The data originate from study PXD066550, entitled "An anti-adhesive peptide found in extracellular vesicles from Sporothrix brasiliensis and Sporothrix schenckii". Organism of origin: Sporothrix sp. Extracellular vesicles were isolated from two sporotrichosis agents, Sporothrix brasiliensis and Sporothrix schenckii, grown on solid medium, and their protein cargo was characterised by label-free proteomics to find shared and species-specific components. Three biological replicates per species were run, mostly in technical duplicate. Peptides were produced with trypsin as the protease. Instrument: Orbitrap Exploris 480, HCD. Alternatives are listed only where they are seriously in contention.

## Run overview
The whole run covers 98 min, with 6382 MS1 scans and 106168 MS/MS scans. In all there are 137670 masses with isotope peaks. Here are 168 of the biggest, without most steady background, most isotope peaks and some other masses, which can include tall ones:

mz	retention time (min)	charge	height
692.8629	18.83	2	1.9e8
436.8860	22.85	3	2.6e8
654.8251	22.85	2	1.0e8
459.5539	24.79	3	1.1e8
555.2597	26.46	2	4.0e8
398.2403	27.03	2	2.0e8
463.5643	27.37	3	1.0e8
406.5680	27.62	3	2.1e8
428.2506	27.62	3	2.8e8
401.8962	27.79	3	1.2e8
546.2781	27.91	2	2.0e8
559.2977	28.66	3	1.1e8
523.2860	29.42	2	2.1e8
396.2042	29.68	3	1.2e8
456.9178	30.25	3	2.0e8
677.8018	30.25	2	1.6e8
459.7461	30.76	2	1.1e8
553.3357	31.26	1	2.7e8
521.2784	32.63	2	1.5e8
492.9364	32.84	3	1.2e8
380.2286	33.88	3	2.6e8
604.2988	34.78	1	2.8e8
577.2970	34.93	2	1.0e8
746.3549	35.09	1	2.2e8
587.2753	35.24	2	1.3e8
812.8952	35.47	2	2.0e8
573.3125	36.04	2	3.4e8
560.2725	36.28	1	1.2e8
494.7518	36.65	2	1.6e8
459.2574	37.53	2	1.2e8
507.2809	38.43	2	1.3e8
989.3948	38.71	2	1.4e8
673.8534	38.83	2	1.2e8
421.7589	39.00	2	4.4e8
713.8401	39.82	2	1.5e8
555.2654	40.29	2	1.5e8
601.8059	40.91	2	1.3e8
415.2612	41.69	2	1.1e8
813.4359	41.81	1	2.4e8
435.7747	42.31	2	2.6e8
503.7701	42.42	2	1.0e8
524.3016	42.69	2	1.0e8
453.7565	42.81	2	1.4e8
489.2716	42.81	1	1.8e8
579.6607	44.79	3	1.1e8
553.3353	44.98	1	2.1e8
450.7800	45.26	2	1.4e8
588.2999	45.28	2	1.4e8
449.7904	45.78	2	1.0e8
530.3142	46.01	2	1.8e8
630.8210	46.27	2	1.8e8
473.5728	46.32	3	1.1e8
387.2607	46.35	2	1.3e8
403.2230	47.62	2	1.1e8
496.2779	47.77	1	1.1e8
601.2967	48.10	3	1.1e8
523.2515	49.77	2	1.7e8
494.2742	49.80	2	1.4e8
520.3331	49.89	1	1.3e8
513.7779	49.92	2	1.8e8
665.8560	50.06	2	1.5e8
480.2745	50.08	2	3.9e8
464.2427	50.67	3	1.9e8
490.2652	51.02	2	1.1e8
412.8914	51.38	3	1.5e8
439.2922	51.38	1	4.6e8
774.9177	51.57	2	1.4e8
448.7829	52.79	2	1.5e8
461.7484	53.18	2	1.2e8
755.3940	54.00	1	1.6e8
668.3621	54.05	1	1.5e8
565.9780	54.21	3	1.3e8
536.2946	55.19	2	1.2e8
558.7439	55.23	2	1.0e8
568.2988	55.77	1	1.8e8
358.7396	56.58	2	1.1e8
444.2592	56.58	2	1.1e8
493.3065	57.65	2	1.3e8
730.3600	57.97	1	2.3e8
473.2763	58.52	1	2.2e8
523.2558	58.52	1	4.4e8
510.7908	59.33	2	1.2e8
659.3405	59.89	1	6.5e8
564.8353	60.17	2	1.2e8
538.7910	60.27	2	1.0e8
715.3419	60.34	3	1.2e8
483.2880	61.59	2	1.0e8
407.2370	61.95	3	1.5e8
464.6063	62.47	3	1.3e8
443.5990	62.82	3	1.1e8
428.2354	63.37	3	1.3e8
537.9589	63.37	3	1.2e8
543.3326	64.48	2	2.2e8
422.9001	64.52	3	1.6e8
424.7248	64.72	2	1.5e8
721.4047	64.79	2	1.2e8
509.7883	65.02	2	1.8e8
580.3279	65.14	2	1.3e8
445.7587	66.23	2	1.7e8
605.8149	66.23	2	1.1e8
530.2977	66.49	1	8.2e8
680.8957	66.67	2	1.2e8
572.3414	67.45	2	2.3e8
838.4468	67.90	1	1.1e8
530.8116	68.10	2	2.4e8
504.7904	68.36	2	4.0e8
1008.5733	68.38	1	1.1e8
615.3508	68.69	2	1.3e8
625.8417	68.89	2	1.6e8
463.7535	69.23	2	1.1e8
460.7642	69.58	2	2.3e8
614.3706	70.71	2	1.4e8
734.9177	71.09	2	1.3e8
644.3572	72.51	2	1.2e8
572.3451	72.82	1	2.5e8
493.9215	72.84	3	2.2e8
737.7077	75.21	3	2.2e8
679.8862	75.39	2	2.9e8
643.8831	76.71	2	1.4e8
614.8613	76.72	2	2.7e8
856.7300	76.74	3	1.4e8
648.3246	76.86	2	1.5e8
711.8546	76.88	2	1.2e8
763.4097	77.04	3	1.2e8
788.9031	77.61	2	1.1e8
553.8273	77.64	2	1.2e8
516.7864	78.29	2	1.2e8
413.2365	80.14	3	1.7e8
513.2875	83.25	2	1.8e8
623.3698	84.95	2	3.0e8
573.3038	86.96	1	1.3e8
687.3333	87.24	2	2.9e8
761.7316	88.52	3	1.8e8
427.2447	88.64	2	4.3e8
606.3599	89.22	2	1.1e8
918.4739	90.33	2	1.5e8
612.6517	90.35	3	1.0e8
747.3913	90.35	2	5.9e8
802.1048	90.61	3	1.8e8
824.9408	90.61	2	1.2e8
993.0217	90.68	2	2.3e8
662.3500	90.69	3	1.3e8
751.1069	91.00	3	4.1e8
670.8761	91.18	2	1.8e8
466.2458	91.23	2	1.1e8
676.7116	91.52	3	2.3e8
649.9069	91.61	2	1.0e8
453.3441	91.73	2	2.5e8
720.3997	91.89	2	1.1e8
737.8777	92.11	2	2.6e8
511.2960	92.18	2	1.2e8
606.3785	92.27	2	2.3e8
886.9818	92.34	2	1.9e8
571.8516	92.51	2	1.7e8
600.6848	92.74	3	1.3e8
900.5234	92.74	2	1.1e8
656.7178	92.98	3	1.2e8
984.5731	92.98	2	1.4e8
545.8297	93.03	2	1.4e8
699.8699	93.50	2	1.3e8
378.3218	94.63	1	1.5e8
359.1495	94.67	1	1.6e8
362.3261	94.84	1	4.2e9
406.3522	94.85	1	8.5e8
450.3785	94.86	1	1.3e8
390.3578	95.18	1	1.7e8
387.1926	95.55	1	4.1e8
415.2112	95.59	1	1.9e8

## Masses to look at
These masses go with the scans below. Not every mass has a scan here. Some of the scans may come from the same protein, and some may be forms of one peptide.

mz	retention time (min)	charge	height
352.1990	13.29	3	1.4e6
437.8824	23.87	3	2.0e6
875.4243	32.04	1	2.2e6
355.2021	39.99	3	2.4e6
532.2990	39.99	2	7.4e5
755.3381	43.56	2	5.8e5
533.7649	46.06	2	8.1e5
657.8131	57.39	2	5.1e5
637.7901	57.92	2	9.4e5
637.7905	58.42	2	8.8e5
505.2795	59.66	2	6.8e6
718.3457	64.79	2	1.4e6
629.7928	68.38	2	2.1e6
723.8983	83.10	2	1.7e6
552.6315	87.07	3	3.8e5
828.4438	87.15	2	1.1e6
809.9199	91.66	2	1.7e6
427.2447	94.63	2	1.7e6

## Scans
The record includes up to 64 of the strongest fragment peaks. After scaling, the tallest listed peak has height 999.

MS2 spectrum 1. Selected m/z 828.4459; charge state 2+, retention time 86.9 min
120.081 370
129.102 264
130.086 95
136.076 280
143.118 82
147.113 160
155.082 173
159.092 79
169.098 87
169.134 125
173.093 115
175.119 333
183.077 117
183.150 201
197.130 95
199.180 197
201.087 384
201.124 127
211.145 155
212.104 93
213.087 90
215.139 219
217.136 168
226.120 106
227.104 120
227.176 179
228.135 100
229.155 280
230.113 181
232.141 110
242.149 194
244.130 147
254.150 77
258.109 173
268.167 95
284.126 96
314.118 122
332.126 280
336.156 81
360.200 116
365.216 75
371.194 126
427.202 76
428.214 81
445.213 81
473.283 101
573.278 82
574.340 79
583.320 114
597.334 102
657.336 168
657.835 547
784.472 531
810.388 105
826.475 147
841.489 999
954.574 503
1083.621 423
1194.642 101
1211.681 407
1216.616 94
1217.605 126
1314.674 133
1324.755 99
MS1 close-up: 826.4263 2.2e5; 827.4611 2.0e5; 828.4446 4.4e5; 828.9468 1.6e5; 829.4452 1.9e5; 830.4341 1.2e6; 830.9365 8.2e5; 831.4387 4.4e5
Call: EAMLQEIGPLTLQGR, confident, 99%
From: 1-acyl-sn-glycerol-3-phosphate acyltransferase (SLC1, A0ABP0BX71, Sporothrix eucalyptigena)
Labelled peaks: 175.119: y_1, 232.141: y_2, 360.200: y_3, 473.283: y_4, 574.340: y_5, 784.472: y_7, 841.489: y_8, 954.574: y_9, 1083.621: y_10, 1211.681: y_11, 1324.755: y_12, 201.087: b_2, 332.126: b_3, 445.213: b_4, 573.278: b_5, 1194.642: y_11-NH3, 597.334: y_11-H2O++, 183.077: b_2-H2O, 314.118: b_3-H2O, 427.202: b_4-H2O, 173.093: a_2, 155.082: internal GP, 183.150: internal PL-CO, 197.130: internal LT-H2O, 211.145: internal PL, 215.139: internal LT, 230.113: internal QE-CO, 242.149: internal LQ, 258.109: internal QE, 268.167: internal IGP, 371.194: internal LQE, 428.214: internal QEIG

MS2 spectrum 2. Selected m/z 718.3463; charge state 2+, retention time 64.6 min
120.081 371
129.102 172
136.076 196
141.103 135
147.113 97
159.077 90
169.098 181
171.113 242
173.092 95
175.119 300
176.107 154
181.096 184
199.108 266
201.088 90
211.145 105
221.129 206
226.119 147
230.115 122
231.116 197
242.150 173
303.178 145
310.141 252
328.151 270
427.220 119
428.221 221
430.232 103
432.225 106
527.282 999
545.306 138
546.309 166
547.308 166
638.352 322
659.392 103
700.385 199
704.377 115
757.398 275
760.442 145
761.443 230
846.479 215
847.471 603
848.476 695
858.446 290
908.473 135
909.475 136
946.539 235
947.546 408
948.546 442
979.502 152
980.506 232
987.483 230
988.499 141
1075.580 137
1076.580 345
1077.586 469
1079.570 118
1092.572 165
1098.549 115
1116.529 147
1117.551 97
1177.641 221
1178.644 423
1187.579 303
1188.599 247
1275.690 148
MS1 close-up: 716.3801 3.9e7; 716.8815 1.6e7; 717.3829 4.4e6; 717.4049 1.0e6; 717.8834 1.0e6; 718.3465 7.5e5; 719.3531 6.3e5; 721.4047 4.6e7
Call: FTAEETGPEIWR, probable, 95%
From: DUF1750-domain-containing protein (SEUCBS140593_004198, A0ABP0BM93, Sporothrix eucalyptigena)
Labelled peaks: 175.119: y_1, 700.385: y_5, 757.398: y_6, 858.446: y_7, 987.483: y_8, 1116.529: y_9, 1187.579: y_10, 231.116: b_2-H2O, 221.129: a_2, 120.081: Imm-F

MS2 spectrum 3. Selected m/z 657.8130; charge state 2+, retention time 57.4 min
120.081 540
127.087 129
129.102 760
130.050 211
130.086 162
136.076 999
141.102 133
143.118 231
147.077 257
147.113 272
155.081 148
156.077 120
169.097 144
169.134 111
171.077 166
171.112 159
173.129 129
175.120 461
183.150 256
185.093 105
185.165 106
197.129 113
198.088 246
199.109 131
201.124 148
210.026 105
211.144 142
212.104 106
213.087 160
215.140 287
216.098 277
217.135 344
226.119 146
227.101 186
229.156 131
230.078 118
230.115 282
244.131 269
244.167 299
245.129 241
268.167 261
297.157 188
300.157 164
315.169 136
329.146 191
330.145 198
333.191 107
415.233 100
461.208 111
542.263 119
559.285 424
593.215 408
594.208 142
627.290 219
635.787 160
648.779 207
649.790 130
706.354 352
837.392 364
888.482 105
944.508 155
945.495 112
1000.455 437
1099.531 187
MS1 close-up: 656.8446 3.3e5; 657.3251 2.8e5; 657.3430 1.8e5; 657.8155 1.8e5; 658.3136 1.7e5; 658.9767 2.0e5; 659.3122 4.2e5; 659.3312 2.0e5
Call: QSVYMFPEGTR, confident, 99%
From: 1-acyl-sn-glycerol-3-phosphate acyltransferase (SLC1, A0ABP0BX71, Sporothrix eucalyptigena)
Labelled peaks: 175.120: y_1, 333.191: y_3, 559.285: y_5, 706.354: y_6, 837.392: y_7, 1000.455: y_8, 1099.531: y_9, 216.098: b_2, 315.169: b_3, 542.263: y_5-NH3, 198.088: b_2-H2O, 297.157: b_3-H2O, 461.208: b_4-NH3, 120.081: Imm-F, 136.076: Imm-Y

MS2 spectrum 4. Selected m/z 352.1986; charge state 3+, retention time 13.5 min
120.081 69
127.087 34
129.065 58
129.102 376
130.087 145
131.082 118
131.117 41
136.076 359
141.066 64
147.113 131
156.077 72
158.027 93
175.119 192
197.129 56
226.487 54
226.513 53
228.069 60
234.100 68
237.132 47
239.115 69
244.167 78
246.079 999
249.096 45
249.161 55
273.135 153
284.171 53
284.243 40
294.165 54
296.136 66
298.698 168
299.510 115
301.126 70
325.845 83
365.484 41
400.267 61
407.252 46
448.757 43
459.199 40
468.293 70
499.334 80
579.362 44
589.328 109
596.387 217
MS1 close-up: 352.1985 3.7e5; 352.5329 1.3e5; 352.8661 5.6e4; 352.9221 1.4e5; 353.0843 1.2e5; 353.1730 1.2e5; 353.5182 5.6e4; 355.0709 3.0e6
Call: GTHYPVRPK, confident, 99%
From: Tyrosine--tRNA ligase (TYS1, A0ABP0ALZ6, Sporothrix eucalyptigena)
Labelled peaks: 147.113: y_1, 244.167: y_2, 400.267: y_3, 499.334: y_4, 596.387: y_5, 298.698: y_5++, 448.757: y_7++, 299.510: y_7+++, 296.136: b_3, 459.199: b_4, 129.102: y_1-H2O, 130.087: y_1-NH3, 579.362: y_5-NH3, 141.066: b_2-H2O, 131.082: a_2, 136.076: Imm-Y

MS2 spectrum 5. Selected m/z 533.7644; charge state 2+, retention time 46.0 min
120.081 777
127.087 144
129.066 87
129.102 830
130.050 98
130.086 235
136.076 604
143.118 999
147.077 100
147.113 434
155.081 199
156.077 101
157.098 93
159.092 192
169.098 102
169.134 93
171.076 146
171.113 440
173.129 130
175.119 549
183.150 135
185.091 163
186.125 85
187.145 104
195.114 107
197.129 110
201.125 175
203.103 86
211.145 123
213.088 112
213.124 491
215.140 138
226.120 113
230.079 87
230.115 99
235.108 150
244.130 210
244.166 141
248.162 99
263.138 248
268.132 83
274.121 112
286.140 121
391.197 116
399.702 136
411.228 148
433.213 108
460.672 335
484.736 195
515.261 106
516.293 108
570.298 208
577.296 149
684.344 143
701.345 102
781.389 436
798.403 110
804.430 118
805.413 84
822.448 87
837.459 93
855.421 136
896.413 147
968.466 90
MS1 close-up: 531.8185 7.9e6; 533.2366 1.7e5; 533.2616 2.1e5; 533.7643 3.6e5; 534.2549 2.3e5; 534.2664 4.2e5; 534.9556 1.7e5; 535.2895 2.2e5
Call: AVDPSWYTK, confident, 99%
From: Ubiquinone biosynthesis protein (COQ9, A0ABP0CWM4, Sporothrix eucalyptigena)
Labelled peaks: 147.113: y_1, 248.162: y_2, 411.228: y_3, 684.344: y_5, 781.389: y_6, 391.197: y_6++, 896.413: y_7, 171.113: b_2, 286.140: b_3, 129.102: y_1-H2O, 130.086: y_1-NH3, 268.132: b_3-H2O, 143.118: a_2, 136.076: Imm-Y, 159.092: Imm-W

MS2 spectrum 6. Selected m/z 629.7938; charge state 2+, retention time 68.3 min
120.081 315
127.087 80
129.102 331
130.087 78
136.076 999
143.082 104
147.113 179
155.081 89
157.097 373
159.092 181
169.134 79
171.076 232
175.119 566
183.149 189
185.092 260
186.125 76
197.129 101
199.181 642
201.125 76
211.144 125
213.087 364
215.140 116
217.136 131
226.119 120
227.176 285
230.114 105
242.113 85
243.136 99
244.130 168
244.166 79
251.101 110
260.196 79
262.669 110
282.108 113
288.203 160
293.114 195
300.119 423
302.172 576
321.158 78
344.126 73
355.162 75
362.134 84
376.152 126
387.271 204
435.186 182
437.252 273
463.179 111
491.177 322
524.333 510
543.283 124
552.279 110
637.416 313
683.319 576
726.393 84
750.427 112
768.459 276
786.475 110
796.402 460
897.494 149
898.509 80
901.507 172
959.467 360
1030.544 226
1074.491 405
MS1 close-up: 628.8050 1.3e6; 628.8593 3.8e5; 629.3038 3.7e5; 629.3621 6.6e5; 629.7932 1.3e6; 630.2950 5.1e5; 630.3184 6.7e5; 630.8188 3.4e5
Call: SPDYIMDVYR, confident, 99%
From: Tyrosine--tRNA ligase (TYS1, A0ABP0ALZ6, Sporothrix eucalyptigena)
Labelled peaks: 175.119: y_1, 437.252: y_3, 552.279: y_4, 683.319: y_5, 796.402: y_6, 959.467: y_7, 1074.491: y_8, 185.092: b_2, 300.119: b_3, 463.179: b_4, 321.158: y_2-NH3, 282.108: b_3-H2O, 157.097: a_2, 435.186: a_4, 376.152: internal PDY, 136.076: Imm-Y

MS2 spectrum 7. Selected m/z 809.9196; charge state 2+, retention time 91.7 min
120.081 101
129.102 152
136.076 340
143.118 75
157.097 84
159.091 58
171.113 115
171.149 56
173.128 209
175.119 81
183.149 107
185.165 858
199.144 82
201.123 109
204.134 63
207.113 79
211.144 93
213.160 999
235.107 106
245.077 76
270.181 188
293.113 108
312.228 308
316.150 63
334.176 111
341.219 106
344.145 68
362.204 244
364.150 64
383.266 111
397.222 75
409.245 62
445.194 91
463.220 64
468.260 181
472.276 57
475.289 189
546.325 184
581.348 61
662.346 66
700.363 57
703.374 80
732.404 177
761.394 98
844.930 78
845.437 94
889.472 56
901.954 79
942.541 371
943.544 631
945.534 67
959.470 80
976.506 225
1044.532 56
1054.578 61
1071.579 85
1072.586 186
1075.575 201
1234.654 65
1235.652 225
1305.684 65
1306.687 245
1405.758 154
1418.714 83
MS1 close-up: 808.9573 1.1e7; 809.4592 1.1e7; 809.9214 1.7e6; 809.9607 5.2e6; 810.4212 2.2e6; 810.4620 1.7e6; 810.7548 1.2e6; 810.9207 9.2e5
Call: TVDEVVSQVE(+14.02)SSLGR, unlikely, 35%
From: DUF1750-domain-containing protein (SEUCBS140593_004198, A0ABP0BM93, Sporothrix eucalyptigena), if the peptide is right
Labelled peaks: 175.119: y_1, 662.346: y_6, 889.472: y_8, 976.506: y_9, 1075.575: y_10, 1418.714: y_13, 201.123: b_2, 316.150: b_3, 445.194: b_4, 173.128: a_2

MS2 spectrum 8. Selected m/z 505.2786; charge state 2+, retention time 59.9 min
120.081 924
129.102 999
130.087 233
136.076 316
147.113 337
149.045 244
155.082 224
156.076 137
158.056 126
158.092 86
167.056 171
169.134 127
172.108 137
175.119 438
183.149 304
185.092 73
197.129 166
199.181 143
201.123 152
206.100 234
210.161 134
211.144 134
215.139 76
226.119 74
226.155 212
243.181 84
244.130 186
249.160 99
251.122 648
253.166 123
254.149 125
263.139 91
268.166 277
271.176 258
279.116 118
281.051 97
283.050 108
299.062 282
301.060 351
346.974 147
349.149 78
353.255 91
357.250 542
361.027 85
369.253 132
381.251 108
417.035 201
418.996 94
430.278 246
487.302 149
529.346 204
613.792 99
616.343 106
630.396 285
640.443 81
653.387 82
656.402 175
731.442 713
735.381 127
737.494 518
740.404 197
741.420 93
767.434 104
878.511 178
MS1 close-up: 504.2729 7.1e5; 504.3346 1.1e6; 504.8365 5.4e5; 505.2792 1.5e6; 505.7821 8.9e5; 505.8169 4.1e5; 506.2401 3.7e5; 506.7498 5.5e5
Call: MFTTVAALR, confident, 99%
From: Beta-lactamase-related domain-containing protein (SEUCBS140593_010818, A0ABP0D5L3, Sporothrix eucalyptigena)
Labelled peaks: 175.119: y_1, 430.278: y_4, 529.346: y_5, 630.396: y_6, 731.442: y_7, 878.511: y_8, 279.116: b_2, 158.092: y_1-NH3, 271.176: y_2-NH3, 251.122: a_2, 120.081: Imm-F

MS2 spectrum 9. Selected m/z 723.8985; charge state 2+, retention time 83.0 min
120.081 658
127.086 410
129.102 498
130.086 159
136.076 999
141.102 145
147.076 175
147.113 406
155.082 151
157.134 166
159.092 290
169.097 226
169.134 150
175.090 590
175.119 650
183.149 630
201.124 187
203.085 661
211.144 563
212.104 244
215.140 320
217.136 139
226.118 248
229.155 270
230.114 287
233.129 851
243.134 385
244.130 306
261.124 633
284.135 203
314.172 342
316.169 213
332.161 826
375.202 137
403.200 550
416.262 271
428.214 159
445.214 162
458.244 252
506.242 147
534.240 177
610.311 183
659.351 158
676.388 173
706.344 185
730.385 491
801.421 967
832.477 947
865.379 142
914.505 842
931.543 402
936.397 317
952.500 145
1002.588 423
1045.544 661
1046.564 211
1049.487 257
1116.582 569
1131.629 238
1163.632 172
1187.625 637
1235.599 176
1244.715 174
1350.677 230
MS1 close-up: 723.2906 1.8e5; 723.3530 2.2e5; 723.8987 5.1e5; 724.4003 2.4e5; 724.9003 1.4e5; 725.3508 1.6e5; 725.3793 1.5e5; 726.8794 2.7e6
Call: AMLEAVGVDTSLLK, confident, 99%
From: Tyrosine--tRNA ligase (TYS1, A0ABP0ALZ6, Sporothrix eucalyptigena)
Labelled peaks: 147.113: y_1, 676.388: y_6, 832.477: y_8, 931.543: y_9, 1002.588: y_10, 1131.629: y_11, 1244.715: y_12, 203.085: b_2, 316.169: b_3, 445.214: b_4, 129.102: y_1-H2O, 130.086: y_1-NH3, 175.090: a_2, 314.172: internal LEA

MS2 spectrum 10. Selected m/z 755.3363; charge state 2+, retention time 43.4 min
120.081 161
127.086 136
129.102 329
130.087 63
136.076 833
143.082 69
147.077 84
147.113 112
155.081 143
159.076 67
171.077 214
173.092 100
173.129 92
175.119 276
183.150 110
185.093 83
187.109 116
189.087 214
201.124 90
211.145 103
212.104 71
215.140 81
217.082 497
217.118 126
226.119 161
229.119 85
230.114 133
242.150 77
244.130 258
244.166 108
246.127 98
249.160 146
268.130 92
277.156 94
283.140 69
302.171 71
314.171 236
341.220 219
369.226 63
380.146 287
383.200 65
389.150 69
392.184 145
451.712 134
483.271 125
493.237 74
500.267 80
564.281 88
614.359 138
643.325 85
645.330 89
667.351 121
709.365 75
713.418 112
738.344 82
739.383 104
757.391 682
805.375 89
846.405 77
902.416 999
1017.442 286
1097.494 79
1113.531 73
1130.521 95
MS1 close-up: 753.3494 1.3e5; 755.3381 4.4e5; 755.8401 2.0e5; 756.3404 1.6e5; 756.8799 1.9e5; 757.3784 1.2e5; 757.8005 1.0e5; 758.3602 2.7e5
Call: SEYLDPC(+57.02)QEAAAR, confident, 99%
From: Cytochrome c oxidase-assembly factor COX23, mitochondrial (COX23, A0ABP0CBS6, Sporothrix eucalyptigena)
Labelled peaks: 175.119: y_1, 645.330: y_6, 902.416: y_8, 451.712: y_8++, 1017.442: y_9, 1130.521: y_10, 217.082: b_2, 380.146: b_3, 189.087: a_2, 392.184: internal YLD, 136.076: Imm-Y

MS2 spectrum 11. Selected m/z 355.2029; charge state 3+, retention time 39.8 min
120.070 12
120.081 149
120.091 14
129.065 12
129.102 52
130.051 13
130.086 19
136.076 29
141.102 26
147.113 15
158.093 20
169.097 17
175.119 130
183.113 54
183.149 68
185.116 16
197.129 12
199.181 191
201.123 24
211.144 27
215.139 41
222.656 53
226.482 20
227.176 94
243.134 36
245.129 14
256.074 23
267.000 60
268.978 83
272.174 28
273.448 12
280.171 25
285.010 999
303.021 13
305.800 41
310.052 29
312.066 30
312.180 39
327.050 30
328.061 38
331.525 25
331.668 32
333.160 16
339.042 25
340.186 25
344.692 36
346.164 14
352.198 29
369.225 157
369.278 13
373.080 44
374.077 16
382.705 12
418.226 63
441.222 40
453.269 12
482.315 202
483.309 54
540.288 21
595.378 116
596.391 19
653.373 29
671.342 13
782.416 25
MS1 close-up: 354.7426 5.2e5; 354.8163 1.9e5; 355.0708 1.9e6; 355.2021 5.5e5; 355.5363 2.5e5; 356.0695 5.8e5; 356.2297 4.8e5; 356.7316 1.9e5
Call: APLELVEHR, probable, 90%
From: Tyrosine--tRNA ligase (TYS1, A0ABP0ALZ6, Sporothrix eucalyptigena)
Labelled peaks: 175.119: y_1, 312.180: y_2, 441.222: y_3, 540.288: y_4, 653.373: y_5, 782.416: y_6, 331.525: y_8+++, 169.097: b_2, 158.093: y_1-NH3, 382.705: y_6-H2O++, 141.102: a_2

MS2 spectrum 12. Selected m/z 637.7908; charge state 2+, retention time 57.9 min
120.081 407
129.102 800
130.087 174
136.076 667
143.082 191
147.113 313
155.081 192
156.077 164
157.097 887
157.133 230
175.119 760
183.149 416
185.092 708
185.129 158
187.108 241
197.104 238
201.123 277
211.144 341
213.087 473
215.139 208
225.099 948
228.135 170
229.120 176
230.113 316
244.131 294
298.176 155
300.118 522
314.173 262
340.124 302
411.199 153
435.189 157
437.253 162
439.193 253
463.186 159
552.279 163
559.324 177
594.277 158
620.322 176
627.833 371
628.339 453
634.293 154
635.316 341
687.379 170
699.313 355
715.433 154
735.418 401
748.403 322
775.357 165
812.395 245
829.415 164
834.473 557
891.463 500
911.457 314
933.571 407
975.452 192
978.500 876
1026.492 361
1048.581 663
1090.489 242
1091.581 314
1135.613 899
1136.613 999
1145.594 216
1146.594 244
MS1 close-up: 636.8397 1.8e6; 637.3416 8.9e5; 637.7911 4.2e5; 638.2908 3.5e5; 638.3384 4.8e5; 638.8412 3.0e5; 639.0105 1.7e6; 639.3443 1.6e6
Compared with scan 6, this peptide measures about 15.99 Da heavier. Recurring here: that scan's b_2, b_3, b_4, y_1, y_3 and y_4. Shifted by that mass: scan 6's y_5 to 699.313, y_6 to 812.395, y_7 to 975.452, y_8 to 1090.489.
Call: SPDYIM(+15.99)DVYR, confident, 99%
From: Tyrosine--tRNA ligase (TYS1, A0ABP0ALZ6, Sporothrix eucalyptigena)
Labelled peaks: 175.119: y_1, 437.253: y_3, 552.279: y_4, 699.313: y_5, 812.395: y_6, 975.452: y_7, 1090.489: y_8, 594.277: y_9++, 185.092: b_2, 300.118: b_3, 463.186: b_4, 635.316: y_5-CH4SO, 748.403: y_6-CH4SO, 911.457: y_7-CH4SO, 1026.492: y_8-CH4SO, 157.097: a_2, 435.189: a_4, 136.076: Imm-Y

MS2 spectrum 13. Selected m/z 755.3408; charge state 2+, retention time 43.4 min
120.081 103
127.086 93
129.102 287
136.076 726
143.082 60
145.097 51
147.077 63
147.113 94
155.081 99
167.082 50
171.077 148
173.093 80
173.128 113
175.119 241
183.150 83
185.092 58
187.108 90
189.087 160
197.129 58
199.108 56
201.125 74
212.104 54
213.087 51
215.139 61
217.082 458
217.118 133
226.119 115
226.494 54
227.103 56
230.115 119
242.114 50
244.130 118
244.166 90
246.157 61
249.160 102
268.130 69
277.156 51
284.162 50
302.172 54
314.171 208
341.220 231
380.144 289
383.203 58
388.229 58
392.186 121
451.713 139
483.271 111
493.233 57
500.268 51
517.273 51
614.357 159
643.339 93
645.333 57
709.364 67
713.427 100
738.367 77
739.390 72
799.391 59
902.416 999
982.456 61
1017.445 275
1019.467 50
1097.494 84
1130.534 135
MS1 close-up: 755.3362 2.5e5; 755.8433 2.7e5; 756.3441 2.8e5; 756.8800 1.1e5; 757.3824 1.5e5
The same precursor as scan 10 and at about the same time. Shared peaks include scan 10's b_2, b_3, y_1, y_6, y_8, y_8++, y_9 and y_10.
Call: SEYLDPC(+57.02)QEAAAR, confident, 99%
From: Cytochrome c oxidase-assembly factor COX23, mitochondrial (COX23, A0ABP0CBS6, Sporothrix eucalyptigena)
Labelled peaks: 175.119: y_1, 246.157: y_2, 388.229: y_4, 517.273: y_5, 645.333: y_6, 902.416: y_8, 451.713: y_8++, 1017.445: y_9, 1130.534: y_10, 217.082: b_2, 380.144: b_3, 493.233: b_4, 189.087: a_2, 143.082: internal AA, 185.092: internal DP-CO, 213.087: internal DP, 249.160: internal YL-CO, 277.156: internal YL, 136.076: Imm-Y

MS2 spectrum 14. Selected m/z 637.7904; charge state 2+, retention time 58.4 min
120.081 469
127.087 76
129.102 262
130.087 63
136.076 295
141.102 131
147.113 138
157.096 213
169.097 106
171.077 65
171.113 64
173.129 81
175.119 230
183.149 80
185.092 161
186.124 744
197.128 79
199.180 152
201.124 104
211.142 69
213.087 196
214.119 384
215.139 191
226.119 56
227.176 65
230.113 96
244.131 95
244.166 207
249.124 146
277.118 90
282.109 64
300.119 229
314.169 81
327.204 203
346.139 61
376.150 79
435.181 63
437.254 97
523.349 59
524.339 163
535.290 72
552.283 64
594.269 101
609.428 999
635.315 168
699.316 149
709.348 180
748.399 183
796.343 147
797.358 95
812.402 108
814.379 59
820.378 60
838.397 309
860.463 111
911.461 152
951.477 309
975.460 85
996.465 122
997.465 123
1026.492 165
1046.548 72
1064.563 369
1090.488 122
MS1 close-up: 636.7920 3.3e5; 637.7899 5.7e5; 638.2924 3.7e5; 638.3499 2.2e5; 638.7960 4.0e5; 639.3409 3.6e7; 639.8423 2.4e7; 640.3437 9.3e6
Same precursor as scan 12. Recurring here: scan 12's y_1, y_3, y_4, y_5, y_6, y_7, y_8 and y_9++.
Call: SPDYIM(+15.99)DVYR, confident, 99%
From: Tyrosine--tRNA ligase (TYS1, A0ABP0ALZ6, Sporothrix eucalyptigena)
Labelled peaks: 175.119: y_1, 437.254: y_3, 552.283: y_4, 699.316: y_5, 812.402: y_6, 975.460: y_7, 1090.488: y_8, 594.269: y_9++, 185.092: b_2, 300.119: b_3, 635.315: y_5-CH4SO, 748.399: y_6-CH4SO, 911.461: y_7-CH4SO, 1026.492: y_8-CH4SO, 282.109: b_3-H2O, 157.096: a_2, 136.076: Imm-Y

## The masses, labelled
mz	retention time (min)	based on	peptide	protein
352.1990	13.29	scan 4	GTHYPVRPK	TYS1
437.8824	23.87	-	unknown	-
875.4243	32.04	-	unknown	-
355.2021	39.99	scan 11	APLELVEHR	TYS1
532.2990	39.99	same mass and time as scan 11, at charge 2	APLELVEHR	TYS1
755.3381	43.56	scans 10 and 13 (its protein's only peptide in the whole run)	SEYLDPC(+57.02)QEAAAR	COX23 (rests on one peptide)
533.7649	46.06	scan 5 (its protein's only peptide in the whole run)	AVDPSWYTK	COQ9 (rests on one peptide)
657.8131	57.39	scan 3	QSVYMFPEGTR	SLC1
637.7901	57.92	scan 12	SPDYIM(+15.99)DVYR	TYS1
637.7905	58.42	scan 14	SPDYIM(+15.99)DVYR	TYS1
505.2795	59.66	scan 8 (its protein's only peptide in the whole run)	MFTTVAALR	Beta-lactamase-related domain-containing protein (A0ABP0D5L3) (rests on one peptide)
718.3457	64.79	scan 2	FTAEETGPEIWR	DUF1750-domain-containing protein (A0ABP0BM93)
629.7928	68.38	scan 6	SPDYIMDVYR	TYS1
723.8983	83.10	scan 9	AMLEAVGVDTSLLK	TYS1
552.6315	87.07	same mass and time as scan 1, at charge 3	EAMLQEIGPLTLQGR	SLC1
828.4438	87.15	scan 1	EAMLQEIGPLTLQGR	SLC1
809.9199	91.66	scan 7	TVDEVVSQVE(+14.02)SSLGR (only a guess)	DUF1750-domain-containing protein (A0ABP0BM93), if the peptide is right
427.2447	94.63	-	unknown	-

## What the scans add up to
- Scans 1 and 3: 2 peptides of 1-acyl-sn-glycerol-3-phosphate acyltransferase (SLC1, A0ABP0BX71, Sporothrix eucalyptigena). These scans cover residues 182-192 and 269-283 of its 318 residues.
- Scans 4, 6, 9, 11, 12 and 14: 4 peptides of Tyrosine--tRNA ligase (TYS1, A0ABP0ALZ6, Sporothrix eucalyptigena). These scans cover residues 89-97, 107-120, 130-139 and 366-374 of its 395 residues.